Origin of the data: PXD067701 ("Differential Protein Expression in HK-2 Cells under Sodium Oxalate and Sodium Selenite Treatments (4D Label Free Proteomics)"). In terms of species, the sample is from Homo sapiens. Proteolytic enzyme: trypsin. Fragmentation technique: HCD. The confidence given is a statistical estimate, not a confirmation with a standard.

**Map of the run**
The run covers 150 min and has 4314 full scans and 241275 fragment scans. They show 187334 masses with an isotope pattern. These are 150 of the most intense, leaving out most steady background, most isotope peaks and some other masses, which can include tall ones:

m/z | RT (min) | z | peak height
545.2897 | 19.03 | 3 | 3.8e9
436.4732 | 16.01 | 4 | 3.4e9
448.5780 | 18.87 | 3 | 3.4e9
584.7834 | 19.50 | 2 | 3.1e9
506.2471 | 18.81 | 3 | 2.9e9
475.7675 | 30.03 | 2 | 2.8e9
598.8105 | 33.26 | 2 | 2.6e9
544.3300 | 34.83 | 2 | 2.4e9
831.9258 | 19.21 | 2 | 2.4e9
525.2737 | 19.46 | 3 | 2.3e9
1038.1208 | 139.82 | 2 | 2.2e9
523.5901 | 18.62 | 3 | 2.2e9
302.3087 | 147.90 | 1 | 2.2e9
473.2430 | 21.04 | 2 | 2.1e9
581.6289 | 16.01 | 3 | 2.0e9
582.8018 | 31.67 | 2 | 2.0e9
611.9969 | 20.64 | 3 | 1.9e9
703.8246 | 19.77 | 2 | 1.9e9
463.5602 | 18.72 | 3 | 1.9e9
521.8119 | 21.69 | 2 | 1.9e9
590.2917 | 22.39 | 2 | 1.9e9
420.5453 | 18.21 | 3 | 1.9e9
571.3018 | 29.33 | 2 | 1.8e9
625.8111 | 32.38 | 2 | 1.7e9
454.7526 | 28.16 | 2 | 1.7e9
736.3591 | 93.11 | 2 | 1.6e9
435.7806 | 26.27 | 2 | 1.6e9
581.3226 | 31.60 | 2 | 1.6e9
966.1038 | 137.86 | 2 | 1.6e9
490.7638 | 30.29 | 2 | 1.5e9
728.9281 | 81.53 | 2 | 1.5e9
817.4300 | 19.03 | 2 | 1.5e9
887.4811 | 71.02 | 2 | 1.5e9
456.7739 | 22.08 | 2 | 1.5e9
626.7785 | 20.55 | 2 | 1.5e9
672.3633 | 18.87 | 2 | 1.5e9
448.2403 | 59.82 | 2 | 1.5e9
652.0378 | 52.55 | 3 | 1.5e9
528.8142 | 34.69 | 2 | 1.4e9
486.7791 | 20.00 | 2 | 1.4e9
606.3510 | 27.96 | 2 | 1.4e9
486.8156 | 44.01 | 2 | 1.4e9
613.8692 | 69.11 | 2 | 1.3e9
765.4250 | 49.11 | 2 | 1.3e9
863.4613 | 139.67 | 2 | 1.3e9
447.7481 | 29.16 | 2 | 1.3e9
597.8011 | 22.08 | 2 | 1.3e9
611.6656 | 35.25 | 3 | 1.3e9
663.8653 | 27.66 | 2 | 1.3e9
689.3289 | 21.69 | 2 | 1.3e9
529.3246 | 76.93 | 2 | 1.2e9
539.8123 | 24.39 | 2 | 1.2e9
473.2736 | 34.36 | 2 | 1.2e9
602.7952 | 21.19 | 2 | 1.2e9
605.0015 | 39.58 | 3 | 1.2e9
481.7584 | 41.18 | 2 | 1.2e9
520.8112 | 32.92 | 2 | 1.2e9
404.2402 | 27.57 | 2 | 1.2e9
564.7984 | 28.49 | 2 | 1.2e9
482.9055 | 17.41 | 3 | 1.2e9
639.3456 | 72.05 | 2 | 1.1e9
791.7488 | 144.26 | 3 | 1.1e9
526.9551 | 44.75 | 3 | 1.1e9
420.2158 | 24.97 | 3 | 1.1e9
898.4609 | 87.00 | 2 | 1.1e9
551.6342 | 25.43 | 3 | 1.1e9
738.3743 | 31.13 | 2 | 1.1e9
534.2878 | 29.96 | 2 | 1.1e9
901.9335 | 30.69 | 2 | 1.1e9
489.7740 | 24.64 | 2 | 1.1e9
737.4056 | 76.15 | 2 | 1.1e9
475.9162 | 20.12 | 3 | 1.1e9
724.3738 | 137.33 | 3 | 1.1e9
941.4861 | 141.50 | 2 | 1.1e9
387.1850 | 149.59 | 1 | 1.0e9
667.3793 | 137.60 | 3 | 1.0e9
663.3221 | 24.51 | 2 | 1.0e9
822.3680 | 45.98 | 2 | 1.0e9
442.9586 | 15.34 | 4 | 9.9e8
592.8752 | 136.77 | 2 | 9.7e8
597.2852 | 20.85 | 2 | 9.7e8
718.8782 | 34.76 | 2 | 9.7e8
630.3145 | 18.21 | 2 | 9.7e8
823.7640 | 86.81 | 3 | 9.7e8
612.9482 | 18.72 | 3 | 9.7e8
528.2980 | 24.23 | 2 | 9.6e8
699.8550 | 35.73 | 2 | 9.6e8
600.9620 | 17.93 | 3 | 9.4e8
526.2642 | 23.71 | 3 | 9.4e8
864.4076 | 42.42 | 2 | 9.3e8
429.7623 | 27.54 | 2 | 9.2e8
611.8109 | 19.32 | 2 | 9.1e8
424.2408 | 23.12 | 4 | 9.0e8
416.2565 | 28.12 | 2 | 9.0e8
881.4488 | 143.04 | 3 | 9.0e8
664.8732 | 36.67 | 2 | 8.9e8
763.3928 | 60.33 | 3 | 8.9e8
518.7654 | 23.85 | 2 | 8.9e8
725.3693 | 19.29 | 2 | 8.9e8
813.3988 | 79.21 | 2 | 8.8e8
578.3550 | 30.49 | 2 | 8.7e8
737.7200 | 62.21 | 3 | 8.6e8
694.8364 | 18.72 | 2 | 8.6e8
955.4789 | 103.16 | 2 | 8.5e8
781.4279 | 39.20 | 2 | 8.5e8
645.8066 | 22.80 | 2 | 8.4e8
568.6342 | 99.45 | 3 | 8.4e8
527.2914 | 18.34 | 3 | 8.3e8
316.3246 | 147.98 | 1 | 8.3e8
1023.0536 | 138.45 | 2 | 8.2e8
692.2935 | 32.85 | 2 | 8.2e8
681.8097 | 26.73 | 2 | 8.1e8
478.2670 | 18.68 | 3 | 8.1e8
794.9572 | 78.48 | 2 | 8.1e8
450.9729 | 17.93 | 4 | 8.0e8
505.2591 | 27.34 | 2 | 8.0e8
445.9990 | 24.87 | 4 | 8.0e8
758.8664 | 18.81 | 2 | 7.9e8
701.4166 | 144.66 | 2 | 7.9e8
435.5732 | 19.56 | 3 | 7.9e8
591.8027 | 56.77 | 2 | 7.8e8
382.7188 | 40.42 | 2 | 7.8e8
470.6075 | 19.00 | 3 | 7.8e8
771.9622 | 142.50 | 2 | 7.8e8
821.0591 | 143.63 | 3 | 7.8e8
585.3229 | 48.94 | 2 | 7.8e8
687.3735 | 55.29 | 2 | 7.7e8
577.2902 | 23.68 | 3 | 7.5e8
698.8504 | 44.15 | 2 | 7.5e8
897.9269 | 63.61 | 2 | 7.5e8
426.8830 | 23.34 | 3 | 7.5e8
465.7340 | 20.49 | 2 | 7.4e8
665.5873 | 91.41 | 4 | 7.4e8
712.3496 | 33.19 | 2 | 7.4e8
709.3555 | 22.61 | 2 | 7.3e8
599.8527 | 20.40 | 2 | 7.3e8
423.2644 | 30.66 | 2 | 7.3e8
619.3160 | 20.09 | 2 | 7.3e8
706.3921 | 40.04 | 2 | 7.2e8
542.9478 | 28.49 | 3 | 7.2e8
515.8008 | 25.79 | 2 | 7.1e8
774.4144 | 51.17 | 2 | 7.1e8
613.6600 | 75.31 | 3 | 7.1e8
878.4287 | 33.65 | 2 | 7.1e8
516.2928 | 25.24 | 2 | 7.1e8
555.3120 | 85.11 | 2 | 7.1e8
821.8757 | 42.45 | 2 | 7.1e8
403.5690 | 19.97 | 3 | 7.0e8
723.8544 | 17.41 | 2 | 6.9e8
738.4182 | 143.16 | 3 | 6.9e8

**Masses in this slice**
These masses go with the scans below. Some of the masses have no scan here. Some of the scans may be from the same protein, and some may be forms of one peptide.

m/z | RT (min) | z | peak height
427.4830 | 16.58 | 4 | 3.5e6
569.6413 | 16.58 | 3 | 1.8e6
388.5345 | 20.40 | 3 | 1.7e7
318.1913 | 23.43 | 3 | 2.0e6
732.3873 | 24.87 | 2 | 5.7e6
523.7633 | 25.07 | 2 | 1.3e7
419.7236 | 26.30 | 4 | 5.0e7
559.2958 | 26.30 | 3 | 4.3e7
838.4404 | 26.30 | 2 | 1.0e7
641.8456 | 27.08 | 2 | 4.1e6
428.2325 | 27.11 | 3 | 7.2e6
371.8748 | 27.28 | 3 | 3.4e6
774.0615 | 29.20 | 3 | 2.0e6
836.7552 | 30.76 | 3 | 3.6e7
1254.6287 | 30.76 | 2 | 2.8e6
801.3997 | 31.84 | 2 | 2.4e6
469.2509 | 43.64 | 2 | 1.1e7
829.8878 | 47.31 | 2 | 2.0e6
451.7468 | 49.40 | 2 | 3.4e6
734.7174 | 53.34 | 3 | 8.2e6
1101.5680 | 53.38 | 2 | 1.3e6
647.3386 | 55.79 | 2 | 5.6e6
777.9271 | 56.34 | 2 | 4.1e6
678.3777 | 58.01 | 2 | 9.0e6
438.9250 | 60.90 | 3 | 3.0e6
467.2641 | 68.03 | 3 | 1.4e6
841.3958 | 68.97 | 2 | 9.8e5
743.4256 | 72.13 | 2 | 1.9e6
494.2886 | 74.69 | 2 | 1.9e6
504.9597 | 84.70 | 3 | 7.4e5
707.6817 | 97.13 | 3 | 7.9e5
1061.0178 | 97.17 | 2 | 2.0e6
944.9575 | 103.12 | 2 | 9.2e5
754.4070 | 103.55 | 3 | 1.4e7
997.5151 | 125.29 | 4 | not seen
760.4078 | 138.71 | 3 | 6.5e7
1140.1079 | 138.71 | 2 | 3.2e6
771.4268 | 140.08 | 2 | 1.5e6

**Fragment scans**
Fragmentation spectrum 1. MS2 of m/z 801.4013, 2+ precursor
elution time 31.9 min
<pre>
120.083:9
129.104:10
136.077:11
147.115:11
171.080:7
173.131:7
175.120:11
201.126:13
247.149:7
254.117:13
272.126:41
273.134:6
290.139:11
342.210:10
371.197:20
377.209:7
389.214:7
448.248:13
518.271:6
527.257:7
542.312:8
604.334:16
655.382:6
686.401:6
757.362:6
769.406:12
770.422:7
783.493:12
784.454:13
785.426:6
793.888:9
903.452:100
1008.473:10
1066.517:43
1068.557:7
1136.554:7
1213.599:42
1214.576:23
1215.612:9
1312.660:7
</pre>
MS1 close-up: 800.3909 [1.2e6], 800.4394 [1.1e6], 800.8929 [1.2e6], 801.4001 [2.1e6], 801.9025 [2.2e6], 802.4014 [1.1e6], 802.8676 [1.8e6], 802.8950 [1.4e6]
Candidates: {"TSTVFYPSDGVATEK": "99%"}
Peak assignments: 903.452 y9, 1066.517 y10, 1213.599 y11, 272.126 b3-H2O, 371.197 b4-H2O, 604.334 y6, 201.126 internal TV, 448.248 y4, 136.077 immonium Y, 147.115 y1, 290.139 b3, 129.104 y1-H2O, 120.083 immonium F, 377.209 y3, 171.080 b2-H2O, 173.131 internal TV-CO, 1136.554 b11-H2O, 527.257 internal PSDGVA, 389.214 b4, 1312.660 y12, 247.149 internal VF, 518.271 b5-H2O

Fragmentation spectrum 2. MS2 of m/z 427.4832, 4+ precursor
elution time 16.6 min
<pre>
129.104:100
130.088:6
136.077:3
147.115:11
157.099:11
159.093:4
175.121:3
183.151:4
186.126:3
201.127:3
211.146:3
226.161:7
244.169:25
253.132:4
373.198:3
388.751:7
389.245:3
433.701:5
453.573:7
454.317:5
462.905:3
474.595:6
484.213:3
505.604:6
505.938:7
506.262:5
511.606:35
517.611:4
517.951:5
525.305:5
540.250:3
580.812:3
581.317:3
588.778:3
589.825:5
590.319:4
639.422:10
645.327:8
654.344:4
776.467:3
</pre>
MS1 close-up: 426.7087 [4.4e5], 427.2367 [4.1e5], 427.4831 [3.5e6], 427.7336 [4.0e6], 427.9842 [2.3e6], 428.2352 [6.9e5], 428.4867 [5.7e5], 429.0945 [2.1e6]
Candidates: {"GVEDKESWHGKPLPK": "99%"}
Peak assignments: 129.104 a2, 244.169 y2, 157.099 b2, 147.115 y1, 639.422 y6, 388.751 y7^2, 474.595 y12^3, 130.088 y1-NH3, 589.825 y10^2, 525.305 y9^2, 517.611 y13^3, 159.093 immonium W, 183.151 internal PL-CO, 581.317 y10-NH3^2, 186.126 internal GK, 211.146 internal PL

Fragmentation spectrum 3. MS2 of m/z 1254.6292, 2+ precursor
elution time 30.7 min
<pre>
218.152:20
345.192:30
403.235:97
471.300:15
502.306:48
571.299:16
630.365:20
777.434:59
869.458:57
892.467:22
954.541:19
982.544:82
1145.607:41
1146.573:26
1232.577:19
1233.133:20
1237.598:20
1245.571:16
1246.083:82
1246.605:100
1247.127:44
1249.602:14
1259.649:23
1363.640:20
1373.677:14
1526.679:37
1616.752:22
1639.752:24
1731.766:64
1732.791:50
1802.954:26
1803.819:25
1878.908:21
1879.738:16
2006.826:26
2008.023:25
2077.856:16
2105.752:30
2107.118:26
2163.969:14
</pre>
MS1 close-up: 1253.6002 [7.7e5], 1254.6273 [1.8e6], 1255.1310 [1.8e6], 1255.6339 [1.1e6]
Candidates: {"TSRPENAIIYNNNEDFQVGQAK": "99%"}
Peak assignments: 403.235 y4, 982.544 b9, 777.434 y7, 869.458 b8, 502.306 y5, 1145.607 b10, 345.192 b3, 1259.649 b11, 892.467 y8, 1363.640 y12, 218.152 y2, 630.365 y6, 1232.577 y11-NH3, 954.541 a9, 1249.602 y11

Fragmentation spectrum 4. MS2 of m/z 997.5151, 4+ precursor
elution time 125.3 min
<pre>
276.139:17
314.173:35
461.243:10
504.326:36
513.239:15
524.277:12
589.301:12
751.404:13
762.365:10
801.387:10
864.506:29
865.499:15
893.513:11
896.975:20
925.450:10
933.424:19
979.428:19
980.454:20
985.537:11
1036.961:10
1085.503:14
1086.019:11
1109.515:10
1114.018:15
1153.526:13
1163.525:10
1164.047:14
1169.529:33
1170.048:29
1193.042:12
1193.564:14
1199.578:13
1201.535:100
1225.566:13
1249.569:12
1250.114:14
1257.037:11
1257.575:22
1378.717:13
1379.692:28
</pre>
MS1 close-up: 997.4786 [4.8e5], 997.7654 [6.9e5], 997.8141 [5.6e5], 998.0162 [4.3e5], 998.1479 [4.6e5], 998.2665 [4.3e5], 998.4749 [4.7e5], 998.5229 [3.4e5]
Candidates: {"TVK[Carbamyl]HELLPSVNDITAVGPAHFYATNDHYFSDPFLK": "30%", "other": "70%"}
Peak assignments: 504.326 y4, 864.506 b7, 980.454 y26^3, 1114.018 y19^2, 1085.503 y18^2, 751.404 b6, 1249.569 y22^2, 1036.961 y17^2

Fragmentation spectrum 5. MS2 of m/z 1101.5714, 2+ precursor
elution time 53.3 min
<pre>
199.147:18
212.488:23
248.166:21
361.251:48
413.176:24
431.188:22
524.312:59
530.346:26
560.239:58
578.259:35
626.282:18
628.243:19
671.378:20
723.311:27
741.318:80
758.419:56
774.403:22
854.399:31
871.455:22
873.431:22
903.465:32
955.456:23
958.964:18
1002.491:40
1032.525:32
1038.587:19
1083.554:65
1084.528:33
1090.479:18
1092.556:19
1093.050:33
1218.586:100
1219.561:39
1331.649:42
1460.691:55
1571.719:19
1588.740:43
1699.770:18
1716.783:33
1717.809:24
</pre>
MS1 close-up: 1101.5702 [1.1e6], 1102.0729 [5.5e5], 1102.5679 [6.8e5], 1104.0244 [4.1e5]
Candidates: {"VVSSLQQEIWEEEDLNRK": "99%"}
Peak assignments: 1218.586 y9, 1460.691 y11, 1588.740 y12, 1331.649 y10, 1002.491 y16^2, 1093.050 parent-NH3^2, 903.465 y7, 530.346 y4, 774.403 y6, 871.455 b8, 1571.719 y12-NH3, 1092.556 parent-H2O^2, 1699.770 y13-NH3, 199.147 b2, 958.964 y15^2

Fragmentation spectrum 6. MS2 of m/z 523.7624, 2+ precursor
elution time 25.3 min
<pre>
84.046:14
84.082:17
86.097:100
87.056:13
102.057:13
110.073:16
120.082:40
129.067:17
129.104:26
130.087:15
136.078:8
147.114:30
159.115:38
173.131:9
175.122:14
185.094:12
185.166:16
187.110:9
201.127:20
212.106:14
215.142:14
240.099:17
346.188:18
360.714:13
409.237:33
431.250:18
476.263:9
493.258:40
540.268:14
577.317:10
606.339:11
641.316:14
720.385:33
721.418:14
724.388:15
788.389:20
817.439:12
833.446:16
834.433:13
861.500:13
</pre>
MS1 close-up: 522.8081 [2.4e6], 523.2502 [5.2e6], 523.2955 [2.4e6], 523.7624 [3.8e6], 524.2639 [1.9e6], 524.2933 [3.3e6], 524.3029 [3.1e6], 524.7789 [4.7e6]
Candidates: {"DPNNIFGNR": "99%"}
Peak assignments: 86.097 immonium L/I, 120.082 immonium F, 493.258 y4, 720.385 y6, 346.188 y3, 175.122 y1, 87.056 immonium N, 834.433 y7, 185.094 a2, 606.339 y5

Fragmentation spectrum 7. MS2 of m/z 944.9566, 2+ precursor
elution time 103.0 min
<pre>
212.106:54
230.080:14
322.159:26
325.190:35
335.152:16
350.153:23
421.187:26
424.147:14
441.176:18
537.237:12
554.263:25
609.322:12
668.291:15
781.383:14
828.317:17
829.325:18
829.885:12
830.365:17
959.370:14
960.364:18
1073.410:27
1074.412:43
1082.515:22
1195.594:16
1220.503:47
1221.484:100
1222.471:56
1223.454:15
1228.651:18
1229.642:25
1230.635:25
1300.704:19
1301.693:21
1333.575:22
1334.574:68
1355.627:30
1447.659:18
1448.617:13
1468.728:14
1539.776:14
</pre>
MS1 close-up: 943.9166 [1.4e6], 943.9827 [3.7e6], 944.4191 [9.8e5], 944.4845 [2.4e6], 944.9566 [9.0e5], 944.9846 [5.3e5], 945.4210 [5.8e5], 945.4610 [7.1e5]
Candidates: {"WYAIC[Carbamidomethyl]LSDVGDYEGIK": "90%"}
Peak assignments: 1355.627 y12, 322.159 a2, 421.187 b3, 350.153 b2, 1082.515 y10, 1195.594 y11, 1468.728 y13, 781.383 y7, 1539.776 y14, 609.322 y5

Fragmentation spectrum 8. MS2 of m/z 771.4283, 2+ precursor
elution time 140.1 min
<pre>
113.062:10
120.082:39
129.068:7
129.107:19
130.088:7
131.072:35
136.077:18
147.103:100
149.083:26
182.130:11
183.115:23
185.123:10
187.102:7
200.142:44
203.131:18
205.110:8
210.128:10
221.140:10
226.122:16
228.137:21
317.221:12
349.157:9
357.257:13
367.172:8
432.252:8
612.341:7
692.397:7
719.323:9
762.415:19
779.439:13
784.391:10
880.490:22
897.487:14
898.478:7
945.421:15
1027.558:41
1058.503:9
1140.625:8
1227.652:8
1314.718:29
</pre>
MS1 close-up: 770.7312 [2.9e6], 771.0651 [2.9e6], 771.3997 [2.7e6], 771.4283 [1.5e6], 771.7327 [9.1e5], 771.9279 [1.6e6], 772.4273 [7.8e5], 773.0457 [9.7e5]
Candidates: {"QVSSIFTSFLDGLK": "99%"}
Peak assignments: 200.142 a2, 1027.558 y9, 120.082 immonium F, 1314.718 y12, 880.490 y8, 228.137 b2, 762.415 parent-H2O^2, 779.439 y7, 317.221 y3, 210.128 b2-H2O, 432.252 y4, 1140.625 y10, 1227.652 y11, 130.088 y1-NH3, 692.397 y6

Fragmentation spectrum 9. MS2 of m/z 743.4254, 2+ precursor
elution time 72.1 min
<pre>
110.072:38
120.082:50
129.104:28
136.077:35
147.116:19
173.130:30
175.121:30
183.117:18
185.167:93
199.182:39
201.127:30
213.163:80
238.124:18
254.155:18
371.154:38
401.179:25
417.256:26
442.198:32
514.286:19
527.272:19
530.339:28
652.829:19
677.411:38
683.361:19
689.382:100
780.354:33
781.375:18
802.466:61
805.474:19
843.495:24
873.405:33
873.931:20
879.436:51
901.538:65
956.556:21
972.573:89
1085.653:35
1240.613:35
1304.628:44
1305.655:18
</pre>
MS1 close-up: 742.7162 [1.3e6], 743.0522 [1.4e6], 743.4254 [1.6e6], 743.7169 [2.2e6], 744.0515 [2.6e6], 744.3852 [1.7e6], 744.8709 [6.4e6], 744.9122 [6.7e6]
Candidates: {"TGNQLAVLPAGAFAR": "90%"}
Peak assignments: 689.382 y7, 972.573 y10, 901.538 y9, 802.466 y8, 120.082 immonium F, 1085.653 y11, 175.121 y1, 401.179 b4

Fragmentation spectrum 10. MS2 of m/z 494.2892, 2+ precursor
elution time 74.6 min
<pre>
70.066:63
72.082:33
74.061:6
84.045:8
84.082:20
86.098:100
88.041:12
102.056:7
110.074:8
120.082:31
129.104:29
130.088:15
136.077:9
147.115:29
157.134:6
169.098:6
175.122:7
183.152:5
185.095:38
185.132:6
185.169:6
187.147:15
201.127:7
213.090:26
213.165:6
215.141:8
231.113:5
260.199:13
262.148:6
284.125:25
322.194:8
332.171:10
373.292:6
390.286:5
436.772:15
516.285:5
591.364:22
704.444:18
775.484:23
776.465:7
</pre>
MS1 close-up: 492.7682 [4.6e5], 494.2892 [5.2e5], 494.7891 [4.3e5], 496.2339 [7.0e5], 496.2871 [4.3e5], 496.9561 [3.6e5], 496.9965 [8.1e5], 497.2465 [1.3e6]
Candidates: {"DPALSMLIK": "99%"}
Peak assignments: 86.098 immonium L/I, 70.066 immonium P, 185.095 a2, 147.115 y1, 129.104 y1-H2O, 213.090 b2, 284.125 b3, 775.484 y7, 591.364 y5, 84.082 immonium K-NH3, 704.444 y6, 130.088 y1-NH3, 436.772 y8^2, 260.199 y2, 88.041 a1, 201.127 internal LS, 157.134 internal AL-CO, 169.098 internal PA, 185.132 internal AL

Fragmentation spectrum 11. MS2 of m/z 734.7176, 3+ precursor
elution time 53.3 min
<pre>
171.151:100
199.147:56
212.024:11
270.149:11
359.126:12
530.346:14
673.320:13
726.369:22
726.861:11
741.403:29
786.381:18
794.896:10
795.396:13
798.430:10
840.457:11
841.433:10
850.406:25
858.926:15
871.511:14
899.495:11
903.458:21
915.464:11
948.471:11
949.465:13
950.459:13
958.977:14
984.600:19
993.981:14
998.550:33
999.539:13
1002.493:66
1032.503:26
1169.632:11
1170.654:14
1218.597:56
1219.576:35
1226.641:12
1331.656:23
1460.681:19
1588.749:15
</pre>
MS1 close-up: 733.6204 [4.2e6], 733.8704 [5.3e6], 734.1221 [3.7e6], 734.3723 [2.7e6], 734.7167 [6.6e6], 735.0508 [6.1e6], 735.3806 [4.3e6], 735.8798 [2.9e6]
Same neutral mass as scan 5, at another charge and at about the same time. Shared peaks include scan 5's y4, y7, y9, y10, y11, y12, y15^2 and y16^2.
Candidates: {"VVSSLQQEIWEEEDLNRK": "99%"}
Peak assignments: 171.151 a2, 1002.493 y16^2, 1218.597 y9, 199.147 b2, 1032.503 y8, 850.406 y13-NH3^2, 1331.656 y10, 903.458 y7, 1460.681 y11, 786.381 y12-NH3^2, 1588.749 y12, 858.926 y13^2, 993.981 y16-NH3^2, 958.977 y15^2, 530.346 y4, 950.459 y15-NH3^2, 795.396 y12^2 13C, 915.464 y14^2, 794.896 y12^2

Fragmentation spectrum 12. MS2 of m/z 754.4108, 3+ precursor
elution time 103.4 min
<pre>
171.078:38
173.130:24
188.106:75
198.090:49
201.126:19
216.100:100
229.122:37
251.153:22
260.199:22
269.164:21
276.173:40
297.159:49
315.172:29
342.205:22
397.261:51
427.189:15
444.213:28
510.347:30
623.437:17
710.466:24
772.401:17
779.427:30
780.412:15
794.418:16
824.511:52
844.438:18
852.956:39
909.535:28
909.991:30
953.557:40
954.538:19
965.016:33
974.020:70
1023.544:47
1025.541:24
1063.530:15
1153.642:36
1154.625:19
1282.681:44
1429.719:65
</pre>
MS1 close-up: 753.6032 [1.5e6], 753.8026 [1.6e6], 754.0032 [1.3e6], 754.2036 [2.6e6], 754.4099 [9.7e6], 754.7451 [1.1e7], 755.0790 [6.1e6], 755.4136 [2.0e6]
Candidates: {"NTVEIFKFEEAENSLLHLK": "99%"}
Peak assignments: 216.100 b2, 188.106 a2, 974.020 y16^2, 824.511 y7, 397.261 y3, 198.090 b2-H2O, 297.159 b3-H2O, 1023.544 y17^2, 1282.681 y11, 953.557 y8, 276.173 internal FK, 852.956 y14^2, 229.122 internal VE, 1153.642 y10, 965.016 y16-H2O^2, 510.347 y4, 779.427 y13^2, 315.172 b3, 444.213 b4, 173.130 internal TV-CO, 710.466 y6, 260.199 y2, 342.205 internal VEI, 251.153 internal LH, 201.126 internal TV, 844.438 y14-NH3^2, 623.437 y5, 427.189 b4-NH3

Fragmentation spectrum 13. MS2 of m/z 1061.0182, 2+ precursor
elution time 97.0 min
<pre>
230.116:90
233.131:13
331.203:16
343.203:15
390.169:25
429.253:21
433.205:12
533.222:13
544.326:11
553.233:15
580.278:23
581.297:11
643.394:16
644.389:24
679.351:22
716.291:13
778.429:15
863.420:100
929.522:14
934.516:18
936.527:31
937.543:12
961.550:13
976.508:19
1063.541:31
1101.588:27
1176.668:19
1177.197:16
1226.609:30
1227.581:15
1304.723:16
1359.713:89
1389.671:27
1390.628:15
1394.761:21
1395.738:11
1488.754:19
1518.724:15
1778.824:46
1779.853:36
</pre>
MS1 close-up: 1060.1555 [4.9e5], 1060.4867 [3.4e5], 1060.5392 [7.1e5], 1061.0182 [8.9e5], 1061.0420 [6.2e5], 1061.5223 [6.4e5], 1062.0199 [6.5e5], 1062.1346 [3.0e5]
Candidates: {"TQLPYEYYSLPFC[Carbamidomethyl]QPSK": "99%"}
Peak assignments: 863.420 y7, 230.116 b2, 1778.824 y14, 1063.541 y9, 1226.609 y10, 1389.671 y11, 390.169 internal PYE, 976.508 y8, 331.203 y3, 343.203 b3, 1518.724 y12, 533.222 internal PFC[Carbamidomethyl]Q
Likely interfering peptide: GM[Oxidation]SLNLEPDNVGVVVFGNDK (2+), giving 580.278 y5, 679.351 y6, 934.516 y9, 1359.713 y13, 1488.754 y14

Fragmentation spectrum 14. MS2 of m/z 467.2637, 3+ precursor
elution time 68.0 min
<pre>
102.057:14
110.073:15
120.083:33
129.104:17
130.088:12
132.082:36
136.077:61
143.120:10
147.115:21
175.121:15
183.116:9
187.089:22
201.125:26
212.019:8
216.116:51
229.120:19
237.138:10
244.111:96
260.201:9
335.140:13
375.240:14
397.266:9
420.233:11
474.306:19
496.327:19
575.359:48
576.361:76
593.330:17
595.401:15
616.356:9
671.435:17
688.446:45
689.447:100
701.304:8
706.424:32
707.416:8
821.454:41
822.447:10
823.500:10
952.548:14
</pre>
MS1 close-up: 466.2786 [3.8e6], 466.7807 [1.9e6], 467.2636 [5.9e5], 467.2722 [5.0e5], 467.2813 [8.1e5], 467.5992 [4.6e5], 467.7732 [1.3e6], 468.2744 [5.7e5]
Candidates: {"YGNIEDLVVHIK": "95%"}
Peak assignments: 136.077 immonium Y, 147.115 y1, 496.327 y4, 129.104 y1-H2O, 595.401 y5, 110.073 immonium H, 102.057 immonium E, 952.548 y8, 335.140 b3, 130.088 y1-NH3, 823.500 y7, 260.201 y2, 397.266 y3

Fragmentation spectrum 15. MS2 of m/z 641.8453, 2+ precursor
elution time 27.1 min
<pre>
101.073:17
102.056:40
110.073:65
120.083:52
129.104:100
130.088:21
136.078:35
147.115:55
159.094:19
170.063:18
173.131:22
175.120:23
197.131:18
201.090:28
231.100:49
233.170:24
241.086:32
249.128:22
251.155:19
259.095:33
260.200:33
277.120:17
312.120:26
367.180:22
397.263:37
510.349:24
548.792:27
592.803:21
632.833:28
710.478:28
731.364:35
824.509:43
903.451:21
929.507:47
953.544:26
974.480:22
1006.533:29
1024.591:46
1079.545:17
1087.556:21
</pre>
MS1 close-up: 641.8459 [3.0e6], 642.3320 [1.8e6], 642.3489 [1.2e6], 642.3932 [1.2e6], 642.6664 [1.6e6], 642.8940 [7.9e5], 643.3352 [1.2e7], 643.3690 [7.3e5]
Relative to scan 12, this peptide measures about 978.53 Da lighter. Recurring here: that scan's y2, y3, y4 and y7.
Candidates: {"EEAENSLLHLK": "99%"}
Peak assignments: 129.104 y1-H2O, 110.073 immonium H, 147.115 y1, 231.100 a2, 1024.591 y9, 824.509 y7, 102.056 a1, 397.263 y3, 260.200 y2, 259.095 b2, 241.086 b2-H2O, 201.090 internal EA, 632.833 parent-H2O^2, 312.120 b3-H2O, 510.349 y4, 130.088 y1-NH3, 251.155 internal LH

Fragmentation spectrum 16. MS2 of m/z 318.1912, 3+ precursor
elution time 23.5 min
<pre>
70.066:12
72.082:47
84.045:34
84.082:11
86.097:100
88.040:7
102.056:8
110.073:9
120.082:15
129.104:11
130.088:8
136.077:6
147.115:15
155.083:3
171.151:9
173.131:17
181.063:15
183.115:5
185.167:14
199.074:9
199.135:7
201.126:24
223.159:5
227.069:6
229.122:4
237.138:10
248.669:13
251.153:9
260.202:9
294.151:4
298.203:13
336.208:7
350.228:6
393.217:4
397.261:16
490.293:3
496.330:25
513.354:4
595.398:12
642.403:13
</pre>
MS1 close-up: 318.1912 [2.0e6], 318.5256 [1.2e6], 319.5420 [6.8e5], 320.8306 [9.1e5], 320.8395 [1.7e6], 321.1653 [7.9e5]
Relative to scan 14, this peptide measures about 447.22 Da lighter. Shared peaks include scan 14's y1, y2, y3, y4 and y5.
Candidates: {"EDLVVHIK": "98%"}
Peak assignments: 86.097 immonium L/I, 72.082 immonium V, 84.045 immonium E-H2O, 496.330 y4, 201.126 internal DL-CO, 397.261 y3, 147.115 y1, 248.669 y4^2, 298.203 y5^2, 595.398 y5, 84.082 immonium K-NH3, 129.104 y1-H2O, 237.138 internal VH, 260.202 y2, 251.153 internal HI, 110.073 immonium H, 102.056 a1, 130.088 y1-NH3, 336.208 internal VVH, 199.135 y3^2, 88.040 immonium D, 227.069 b2-H2O, 223.159 internal HI-CO, 229.122 internal DL

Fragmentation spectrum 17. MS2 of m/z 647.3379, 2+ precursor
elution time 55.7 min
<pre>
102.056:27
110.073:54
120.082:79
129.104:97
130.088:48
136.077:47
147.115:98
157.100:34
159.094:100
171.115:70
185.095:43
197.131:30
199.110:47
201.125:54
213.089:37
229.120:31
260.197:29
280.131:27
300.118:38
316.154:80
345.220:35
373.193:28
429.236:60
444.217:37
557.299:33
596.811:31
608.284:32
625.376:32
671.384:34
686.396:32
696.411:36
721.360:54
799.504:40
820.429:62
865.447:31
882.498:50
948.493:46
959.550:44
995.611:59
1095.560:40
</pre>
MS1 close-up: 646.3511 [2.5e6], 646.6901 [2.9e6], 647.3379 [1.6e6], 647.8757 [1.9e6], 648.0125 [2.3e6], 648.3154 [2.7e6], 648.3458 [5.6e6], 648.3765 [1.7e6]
Candidates: {"TPFQVLMNSEK": "99%"}
Peak assignments: 147.115 y1, 129.104 y1-H2O, 120.082 immonium F, 171.115 a2, 820.429 y7, 721.360 y6, 130.088 y1-NH3, 199.110 b2, 948.493 y8, 1095.560 y9, 686.396 b6, 608.284 y5, 596.811 y10^2, 373.193 internal PFQ, 102.056 immonium E

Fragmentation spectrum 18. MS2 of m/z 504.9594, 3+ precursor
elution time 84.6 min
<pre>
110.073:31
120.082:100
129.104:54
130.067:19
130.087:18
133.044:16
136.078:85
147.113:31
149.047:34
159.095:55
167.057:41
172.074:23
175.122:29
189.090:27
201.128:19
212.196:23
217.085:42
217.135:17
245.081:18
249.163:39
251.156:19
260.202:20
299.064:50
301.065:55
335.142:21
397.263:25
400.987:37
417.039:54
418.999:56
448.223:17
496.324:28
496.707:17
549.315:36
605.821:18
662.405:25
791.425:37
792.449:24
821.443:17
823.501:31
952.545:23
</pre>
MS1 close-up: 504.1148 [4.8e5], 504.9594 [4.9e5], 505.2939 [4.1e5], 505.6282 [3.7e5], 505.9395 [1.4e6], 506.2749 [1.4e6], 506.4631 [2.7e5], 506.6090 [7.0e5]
Relative to scan 14, this peptide measures about 113.09 Da heavier. The peaks in common include scan 14's y1, y2, y3, y4, y7 and y8. Shifted by that mass: that scan's b3 to 448.223 (b4 here).
Candidates: {"IYGNIEDLVVHIK": "99%"}
Peak assignments: 136.078 immonium Y, 129.104 y1-H2O, 249.163 a2, 110.073 immonium H, 823.501 y7, 147.113 y1, 496.324 y4, 397.263 y3, 952.545 y8, 260.202 y2, 130.087 y1-NH3, 448.223 b4

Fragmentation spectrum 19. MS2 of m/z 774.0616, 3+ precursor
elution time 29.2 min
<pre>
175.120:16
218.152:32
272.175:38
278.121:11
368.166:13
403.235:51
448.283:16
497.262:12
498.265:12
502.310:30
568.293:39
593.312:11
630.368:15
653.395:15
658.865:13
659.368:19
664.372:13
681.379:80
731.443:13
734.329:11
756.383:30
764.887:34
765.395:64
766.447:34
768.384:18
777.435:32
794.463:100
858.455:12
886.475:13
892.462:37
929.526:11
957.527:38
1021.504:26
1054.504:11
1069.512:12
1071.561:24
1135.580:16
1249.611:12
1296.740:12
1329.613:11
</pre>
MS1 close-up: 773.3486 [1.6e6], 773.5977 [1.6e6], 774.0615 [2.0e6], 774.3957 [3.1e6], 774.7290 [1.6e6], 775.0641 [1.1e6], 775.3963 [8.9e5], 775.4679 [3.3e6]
Against scan 3, the neutral mass is about 188.08 Da lighter. Recurring here: that scan's y2, y4, y5, y6, y7, y8 and y11. Moved by the same mass: scan 3's b8 to 681.379 (b6 here), b9 to 794.463 (b7 here), b10 to 957.527 (b8 here), b11 to 1071.561 (b9 here).
Candidates: {"RPENAIIYNNNEDFQVGQAK": "99%"}
Peak assignments: 794.463 b7, 681.379 b6, 403.235 y4, 568.293 b5, 957.527 b8, 892.462 y8, 777.435 y7, 218.152 y2, 502.310 y5, 1021.504 y9, 1071.561 b9, 768.384 parent-NH3^3, 630.368 y6, 1249.611 y11, 929.526 a8, 593.312 b10^2

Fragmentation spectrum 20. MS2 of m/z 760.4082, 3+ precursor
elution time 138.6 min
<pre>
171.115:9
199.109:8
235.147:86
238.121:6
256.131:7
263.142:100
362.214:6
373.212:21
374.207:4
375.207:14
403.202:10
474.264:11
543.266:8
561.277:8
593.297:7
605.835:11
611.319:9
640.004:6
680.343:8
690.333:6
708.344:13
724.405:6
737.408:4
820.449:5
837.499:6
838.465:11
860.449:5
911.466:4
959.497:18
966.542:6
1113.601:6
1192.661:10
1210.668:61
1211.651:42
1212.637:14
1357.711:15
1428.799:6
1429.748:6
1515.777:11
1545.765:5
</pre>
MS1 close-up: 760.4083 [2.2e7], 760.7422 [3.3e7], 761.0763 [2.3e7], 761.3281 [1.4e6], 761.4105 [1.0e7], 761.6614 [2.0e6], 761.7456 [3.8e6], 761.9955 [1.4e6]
Candidates: {"VYVPTGFSAFPFELLHTPEK": "99%"}
Peak assignments: 263.142 b2, 235.147 a2, 1210.668 y10, 373.212 y3, 959.497 y17^2, 1357.711 y11, 1515.777 y13, 474.264 y4, 605.835 y10^2, 403.202 internal PTGF, 1192.661 y10-H2O, 171.115 internal PT-CO, 611.319 y5, 561.277 internal PTGFSA, 199.109 internal PT, 593.297 y5-H2O, 256.131 internal PTG, 362.214 b3, 724.405 y6, 640.004 y17^3, 1113.601 y9, 837.499 y7, 238.121 internal PTG-H2O, 966.542 y8, 860.449 y15^2, 820.449 y7-NH3, 737.408 internal PFELLH

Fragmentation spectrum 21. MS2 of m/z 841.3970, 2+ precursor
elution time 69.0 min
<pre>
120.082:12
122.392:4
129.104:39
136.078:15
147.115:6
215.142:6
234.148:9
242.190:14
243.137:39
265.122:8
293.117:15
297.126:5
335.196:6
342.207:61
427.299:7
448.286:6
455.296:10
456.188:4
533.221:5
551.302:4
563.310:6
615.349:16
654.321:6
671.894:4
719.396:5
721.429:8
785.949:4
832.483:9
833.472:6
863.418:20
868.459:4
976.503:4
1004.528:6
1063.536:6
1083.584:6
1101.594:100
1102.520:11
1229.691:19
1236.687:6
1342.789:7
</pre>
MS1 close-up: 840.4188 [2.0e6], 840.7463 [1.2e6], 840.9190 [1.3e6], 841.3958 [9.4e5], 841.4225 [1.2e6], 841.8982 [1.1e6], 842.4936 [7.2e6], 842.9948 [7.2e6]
Against scan 13, the neutral mass is about 439.24 Da lighter. Shared peaks include scan 13's y7, y8 and y9.
Candidates: {"YEYYSLPFC[Carbamidomethyl]QPSK": "90%"}
Peak assignments: 129.104 y1-H2O, 863.418 y7, 293.117 b2, 136.078 immonium Y, 120.082 immonium F, 234.148 y2, 265.122 a2, 1063.536 y9, 147.115 y1, 976.503 y8

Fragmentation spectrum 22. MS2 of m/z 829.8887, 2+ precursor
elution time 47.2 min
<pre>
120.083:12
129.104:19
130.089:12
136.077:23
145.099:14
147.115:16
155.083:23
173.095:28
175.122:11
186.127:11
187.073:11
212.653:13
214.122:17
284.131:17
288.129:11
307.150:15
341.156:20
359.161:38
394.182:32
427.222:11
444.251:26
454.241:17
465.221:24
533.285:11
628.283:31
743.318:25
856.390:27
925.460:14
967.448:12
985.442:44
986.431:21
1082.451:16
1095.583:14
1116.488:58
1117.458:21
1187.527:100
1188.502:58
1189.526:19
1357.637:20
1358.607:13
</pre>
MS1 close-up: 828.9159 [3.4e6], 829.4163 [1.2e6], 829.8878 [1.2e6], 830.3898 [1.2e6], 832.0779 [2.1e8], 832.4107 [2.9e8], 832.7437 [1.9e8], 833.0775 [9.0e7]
Candidates: {"ATEGIAMEIDYASC[Carbamidomethyl]K": "99%"}
Peak assignments: 1187.527 y10, 1116.488 y9, 985.442 y8, 359.161 b4, 394.182 y3, 628.283 y5, 173.095 b2, 743.318 y6, 465.221 y4, 155.083 b2-H2O, 136.077 immonium Y, 1357.637 y12, 129.104 y1-H2O, 284.131 b3-H2O, 454.241 b5-H2O, 147.115 y1, 307.150 y2, 145.099 a2, 130.089 y1-NH3, 187.073 internal EG

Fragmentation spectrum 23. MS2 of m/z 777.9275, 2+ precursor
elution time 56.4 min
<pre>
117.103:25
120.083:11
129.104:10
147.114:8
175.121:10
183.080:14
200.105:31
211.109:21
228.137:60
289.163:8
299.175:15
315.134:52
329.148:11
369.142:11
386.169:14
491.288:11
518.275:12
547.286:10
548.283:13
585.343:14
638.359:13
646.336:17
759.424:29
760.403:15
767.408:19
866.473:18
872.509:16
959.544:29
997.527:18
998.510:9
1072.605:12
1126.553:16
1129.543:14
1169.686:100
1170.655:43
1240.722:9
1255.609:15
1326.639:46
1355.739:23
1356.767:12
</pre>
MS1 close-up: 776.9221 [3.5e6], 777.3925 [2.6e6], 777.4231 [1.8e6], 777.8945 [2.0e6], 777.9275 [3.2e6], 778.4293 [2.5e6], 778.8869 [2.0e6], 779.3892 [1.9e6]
Candidates: {"AQDAPLSLLQTQGGR": "99%"}
Peak assignments: 1169.686 y11, 315.134 b3, 200.105 b2, 759.424 y7, 959.544 y9, 1355.739 y13, 646.336 y6, 872.509 y8, 183.080 b2-NH3, 386.169 b4, 585.343 y11^2, 518.275 y5, 1072.605 y10, 369.142 b4-NH3, 175.121 y1, 1240.722 y12, 289.163 y3

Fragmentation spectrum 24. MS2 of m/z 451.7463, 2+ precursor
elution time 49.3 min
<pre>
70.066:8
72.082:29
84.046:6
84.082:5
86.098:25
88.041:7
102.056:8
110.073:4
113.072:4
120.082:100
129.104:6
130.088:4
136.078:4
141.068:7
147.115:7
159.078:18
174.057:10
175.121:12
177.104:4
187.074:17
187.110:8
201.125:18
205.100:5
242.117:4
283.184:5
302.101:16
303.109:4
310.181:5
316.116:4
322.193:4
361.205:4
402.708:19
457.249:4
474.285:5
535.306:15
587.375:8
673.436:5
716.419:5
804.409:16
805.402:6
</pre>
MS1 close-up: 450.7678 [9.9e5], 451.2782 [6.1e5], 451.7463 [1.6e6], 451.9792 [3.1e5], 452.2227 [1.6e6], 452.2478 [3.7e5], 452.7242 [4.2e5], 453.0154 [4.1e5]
Candidates: {"DAELLWR": "99%"}
Peak assignments: 86.098 immonium L/I, 159.078 a2, 187.074 b2, 175.121 y1, 102.056 immonium E, 587.375 y4, 88.041 a1, 84.046 immonium E-H2O, 474.285 y3, 716.419 y5, 361.205 y2, 316.116 b3

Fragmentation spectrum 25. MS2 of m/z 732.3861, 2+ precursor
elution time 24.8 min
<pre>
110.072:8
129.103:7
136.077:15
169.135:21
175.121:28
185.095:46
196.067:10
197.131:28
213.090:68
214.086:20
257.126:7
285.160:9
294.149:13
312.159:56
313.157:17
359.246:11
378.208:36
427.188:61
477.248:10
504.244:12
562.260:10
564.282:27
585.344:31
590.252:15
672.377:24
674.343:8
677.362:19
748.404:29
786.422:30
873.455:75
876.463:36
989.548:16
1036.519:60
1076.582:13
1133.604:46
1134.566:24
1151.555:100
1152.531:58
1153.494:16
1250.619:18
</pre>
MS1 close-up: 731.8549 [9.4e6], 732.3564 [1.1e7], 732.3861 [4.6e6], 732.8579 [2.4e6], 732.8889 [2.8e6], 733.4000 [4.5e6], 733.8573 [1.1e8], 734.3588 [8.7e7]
Candidates: {"GSSVGSLQALSSSQR": "99%"}
Peak assignments: 1133.604 y11, 876.463 y8, 748.404 y7, 175.121 y1, 564.282 y5, 214.086 b3-H2O, 677.362 y6, 313.157 b4-H2O, 989.548 y9, 1076.582 y10, 477.248 y4

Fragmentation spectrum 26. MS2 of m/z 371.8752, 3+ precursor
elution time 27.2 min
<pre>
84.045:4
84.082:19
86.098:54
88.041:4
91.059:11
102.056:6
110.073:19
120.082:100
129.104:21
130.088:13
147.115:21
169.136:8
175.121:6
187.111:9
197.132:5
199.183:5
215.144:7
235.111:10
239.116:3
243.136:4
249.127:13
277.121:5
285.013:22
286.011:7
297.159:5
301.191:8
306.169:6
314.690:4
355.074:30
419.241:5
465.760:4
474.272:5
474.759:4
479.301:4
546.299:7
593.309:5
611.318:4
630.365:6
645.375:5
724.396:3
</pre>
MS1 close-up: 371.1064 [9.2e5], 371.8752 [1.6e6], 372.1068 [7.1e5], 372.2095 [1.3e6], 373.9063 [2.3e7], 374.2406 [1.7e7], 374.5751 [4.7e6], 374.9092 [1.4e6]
Candidates: {"FELLHTPEK": "99%"}
Peak assignments: 120.082 immonium F, 86.098 immonium L/I, 147.115 y1, 129.104 y1-H2O, 110.073 immonium H, 84.082 immonium K-NH3, 249.127 a2, 130.088 y1-NH3, 187.111 y3^2, 306.169 y5^2, 102.056 immonium E, 277.121 b2, 419.241 y7^2, 297.159 y5-H2O^2, 593.309 y5-H2O, 84.045 immonium E-H2O, 611.318 y5, 243.136 internal EL, 474.759 y8-H2O^2, 239.116 internal HT, 724.396 y6

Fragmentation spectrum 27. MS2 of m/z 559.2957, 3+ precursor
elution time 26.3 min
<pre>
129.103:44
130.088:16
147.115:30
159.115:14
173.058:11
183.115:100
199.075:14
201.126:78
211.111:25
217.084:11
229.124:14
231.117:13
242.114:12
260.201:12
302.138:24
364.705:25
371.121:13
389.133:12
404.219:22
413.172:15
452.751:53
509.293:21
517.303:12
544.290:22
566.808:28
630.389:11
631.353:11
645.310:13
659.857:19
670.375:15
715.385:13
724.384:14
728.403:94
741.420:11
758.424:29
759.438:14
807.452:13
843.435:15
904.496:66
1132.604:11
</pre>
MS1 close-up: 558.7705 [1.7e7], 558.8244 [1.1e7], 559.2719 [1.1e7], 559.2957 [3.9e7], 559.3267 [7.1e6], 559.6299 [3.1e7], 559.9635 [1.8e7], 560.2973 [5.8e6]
Candidates: {"EVESVDLPHC[Carbamidomethyl]HLIK": "99%"}
Peak assignments: 201.126 a2, 904.496 y7, 452.751 y7^2, 129.103 y1-H2O, 147.115 y1, 566.808 y9^2, 211.111 b2-H2O, 302.138 internal SVD, 509.293 y8^2, 659.857 y11^2, 130.088 y1-NH3, 670.375 y5, 199.075 internal ES-H2O, 229.124 b2, 724.384 y12^2, 260.201 y2, 1132.604 y9, 217.084 internal ES

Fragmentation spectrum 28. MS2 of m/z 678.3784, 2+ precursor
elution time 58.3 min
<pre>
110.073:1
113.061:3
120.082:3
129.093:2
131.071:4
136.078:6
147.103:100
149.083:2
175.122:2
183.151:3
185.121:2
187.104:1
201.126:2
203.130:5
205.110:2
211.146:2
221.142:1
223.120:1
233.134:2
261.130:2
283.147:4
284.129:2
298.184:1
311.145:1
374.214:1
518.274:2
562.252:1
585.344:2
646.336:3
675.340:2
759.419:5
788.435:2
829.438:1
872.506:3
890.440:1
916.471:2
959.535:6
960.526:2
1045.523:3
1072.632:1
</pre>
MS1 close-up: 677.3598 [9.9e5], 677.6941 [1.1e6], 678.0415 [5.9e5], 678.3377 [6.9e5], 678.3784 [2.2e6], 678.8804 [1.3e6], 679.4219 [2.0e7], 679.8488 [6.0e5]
Compared with scan 23, the neutral mass is about 199.10 Da lighter. Recurring here: that scan's y1, y5, y6, y7, y8, y9 and y11^2.
Candidates: {"DAPLSLLQTQGGR": "90%"}
Peak assignments: 959.535 y9, 759.419 y7, 646.336 y6, 872.506 y8, 585.344 y11^2, 284.129 b3, 518.274 y5, 175.122 y1, 1072.632 y10

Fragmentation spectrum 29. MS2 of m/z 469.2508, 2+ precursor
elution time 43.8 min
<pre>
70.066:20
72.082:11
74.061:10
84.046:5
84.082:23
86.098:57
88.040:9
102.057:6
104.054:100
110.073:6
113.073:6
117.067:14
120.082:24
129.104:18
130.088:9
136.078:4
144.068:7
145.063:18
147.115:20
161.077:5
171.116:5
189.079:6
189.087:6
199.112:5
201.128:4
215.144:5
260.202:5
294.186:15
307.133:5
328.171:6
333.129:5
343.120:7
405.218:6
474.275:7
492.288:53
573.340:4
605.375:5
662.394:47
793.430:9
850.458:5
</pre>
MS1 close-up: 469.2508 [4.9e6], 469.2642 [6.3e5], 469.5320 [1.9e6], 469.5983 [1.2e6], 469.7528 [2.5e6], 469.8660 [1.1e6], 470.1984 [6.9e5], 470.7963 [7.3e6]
Candidates: {"SGMGLPTFK": "99%"}
Peak assignments: 104.054 immonium M, 86.098 immonium L/I, 492.288 y4, 662.394 y6, 120.082 immonium F, 84.082 immonium K-NH3, 70.066 immonium P, 147.115 y1, 129.104 y1-H2O, 145.063 b2, 294.186 y2, 117.067 a2, 74.061 immonium T, 130.088 y1-NH3, 793.430 y7, 474.275 y4-H2O, 333.129 b4, 605.375 y5, 199.112 internal PT, 850.458 y8, 171.116 internal GL

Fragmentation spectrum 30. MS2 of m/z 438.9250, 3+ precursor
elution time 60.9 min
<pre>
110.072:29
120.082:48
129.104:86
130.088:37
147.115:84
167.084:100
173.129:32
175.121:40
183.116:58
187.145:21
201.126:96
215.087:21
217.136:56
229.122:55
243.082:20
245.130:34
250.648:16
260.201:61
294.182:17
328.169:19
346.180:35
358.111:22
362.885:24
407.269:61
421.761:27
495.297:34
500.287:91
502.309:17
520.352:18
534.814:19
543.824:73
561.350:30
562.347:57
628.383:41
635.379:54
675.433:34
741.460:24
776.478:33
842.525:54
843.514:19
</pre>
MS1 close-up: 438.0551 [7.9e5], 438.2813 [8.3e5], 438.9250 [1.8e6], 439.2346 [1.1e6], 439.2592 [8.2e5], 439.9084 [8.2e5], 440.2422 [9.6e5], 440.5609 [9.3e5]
Candidates: {"LDPFTIKPLDR": "99%"}
Peak assignments: 201.126 a2, 500.287 y4, 543.824 y9^2, 229.122 b2, 842.525 y7, 120.082 immonium F, 628.383 y5, 175.121 y1, 346.180 internal PFT, 495.297 y8^2, 421.761 y7^2, 362.885 y9^3, 741.460 y6, 534.814 y9-H2O^2, 328.169 internal PFT-H2O, 250.648 y4^2

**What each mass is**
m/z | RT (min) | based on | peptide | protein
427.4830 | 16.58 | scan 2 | GVEDKESWHGKPLPK | TKT
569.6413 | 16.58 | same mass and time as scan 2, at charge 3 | GVEDKESWHGKPLPK | TKT
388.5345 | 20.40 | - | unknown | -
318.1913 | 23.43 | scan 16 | EDLVVHIK | AGPS
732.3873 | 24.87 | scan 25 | GSSVGSLQALSSSQR | NES
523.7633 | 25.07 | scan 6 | DPNNIFGNR | AGPS
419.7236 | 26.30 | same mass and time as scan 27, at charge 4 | EVESVDLPHC[Carbamidomethyl]HLIK | PON2
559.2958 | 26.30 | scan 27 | EVESVDLPHC[Carbamidomethyl]HLIK | PON2
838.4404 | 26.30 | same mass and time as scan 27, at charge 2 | EVESVDLPHC[Carbamidomethyl]HLIK | PON2
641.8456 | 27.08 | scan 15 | EEAENSLLHLK | PON2
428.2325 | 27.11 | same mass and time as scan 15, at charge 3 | EEAENSLLHLK | PON2
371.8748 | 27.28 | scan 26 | FELLHTPEK | EPHX1
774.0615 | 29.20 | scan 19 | RPENAIIYNNNEDFQVGQAK | TKT
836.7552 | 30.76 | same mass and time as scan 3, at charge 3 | TSRPENAIIYNNNEDFQVGQAK | TKT
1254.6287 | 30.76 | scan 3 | TSRPENAIIYNNNEDFQVGQAK | TKT
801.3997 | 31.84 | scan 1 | TSTVFYPSDGVATEK | TKT
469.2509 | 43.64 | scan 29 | SGMGLPTFK | AGPS
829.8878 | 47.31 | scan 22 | ATEGIAMEIDYASC[Carbamidomethyl]K | SIN3A
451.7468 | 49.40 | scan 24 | DAELLWR | RMDN1
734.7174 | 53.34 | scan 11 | VVSSLQQEIWEEEDLNRK | NES
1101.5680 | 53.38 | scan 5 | VVSSLQQEIWEEEDLNRK | NES
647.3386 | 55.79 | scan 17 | TPFQVLMNSEK | TM9SF4
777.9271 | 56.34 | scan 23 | AQDAPLSLLQTQGGR | NES
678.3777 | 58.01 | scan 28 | DAPLSLLQTQGGR | NES
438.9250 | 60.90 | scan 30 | LDPFTIKPLDR | TKT
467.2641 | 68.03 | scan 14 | YGNIEDLVVHIK | AGPS
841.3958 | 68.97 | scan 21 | YEYYSLPFC[Carbamidomethyl]QPSK | TM9SF4
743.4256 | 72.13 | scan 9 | TGNQLAVLPAGAFAR | TPBG
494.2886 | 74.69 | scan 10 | DPALSMLIK | ESF1
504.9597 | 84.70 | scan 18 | IYGNIEDLVVHIK | AGPS
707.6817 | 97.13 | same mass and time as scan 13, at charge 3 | TQLPYEYYSLPFC[Carbamidomethyl]QPSK | TM9SF4
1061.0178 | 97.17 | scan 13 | TQLPYEYYSLPFC[Carbamidomethyl]QPSK | TM9SF4
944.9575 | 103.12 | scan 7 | WYAIC[Carbamidomethyl]LSDVGDYEGIK | RMDN1
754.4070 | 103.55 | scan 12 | NTVEIFKFEEAENSLLHLK | PON2
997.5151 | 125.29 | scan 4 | TVK[Carbamyl]HELLPSVNDITAVGPAHFYATNDHYFSDPFLK (only a guess) | PON2, if the peptide is right
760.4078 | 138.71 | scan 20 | VYVPTGFSAFPFELLHTPEK | EPHX1
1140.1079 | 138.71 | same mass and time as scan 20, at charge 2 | VYVPTGFSAFPFELLHTPEK | EPHX1
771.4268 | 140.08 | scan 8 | QVSSIFTSFLDGLK | AGPS

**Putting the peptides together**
- Scans 1, 2, 3, 19 and 30: 5 peptides of Transketolase (TKT, P29401). These scans cover residues 250-264, 442-456, 472-493 and 532-542 of its 623 residues.
- Scans 5, 11, 23, 25 and 28: 4 peptides of Nestin (NES, P48681). These scans cover residues 407-421, 515-532 and 1440-1454 of its 1621 residues.
- Scans 6, 8, 14, 16, 18 and 29: 6 peptides of Alkyldihydroxyacetonephosphate synthase, peroxisomal (AGPS, O00116). These scans cover residues 121-129, 325-337, 435-448 and 647-655 of its 658 residues.
- Scans 7 and 24: 2 peptides of Regulator of microtubule dynamics protein 1 (RMDN1, Q96DB5). These scans cover residues 114-120 and 166-181 of its 314 residues.
- Scans 12, 15 and 27: 3 peptides of Serum paraoxonase/arylesterase 2 (PON2, Q15165). These scans cover residues 33-46 and 138-156 of its 354 residues. Scan 4 may belong here too.
- Scans 13, 17 and 21: 3 peptides of Transmembrane 9 superfamily member 4 (TM9SF4, Q92544). These scans cover residues 52-68 and 88-98 of its 642 residues.
- Scans 20 and 26: 2 peptides of Epoxide hydrolase 1 (EPHX1, P07099). These scans cover residues 392-411 of its 455 residues.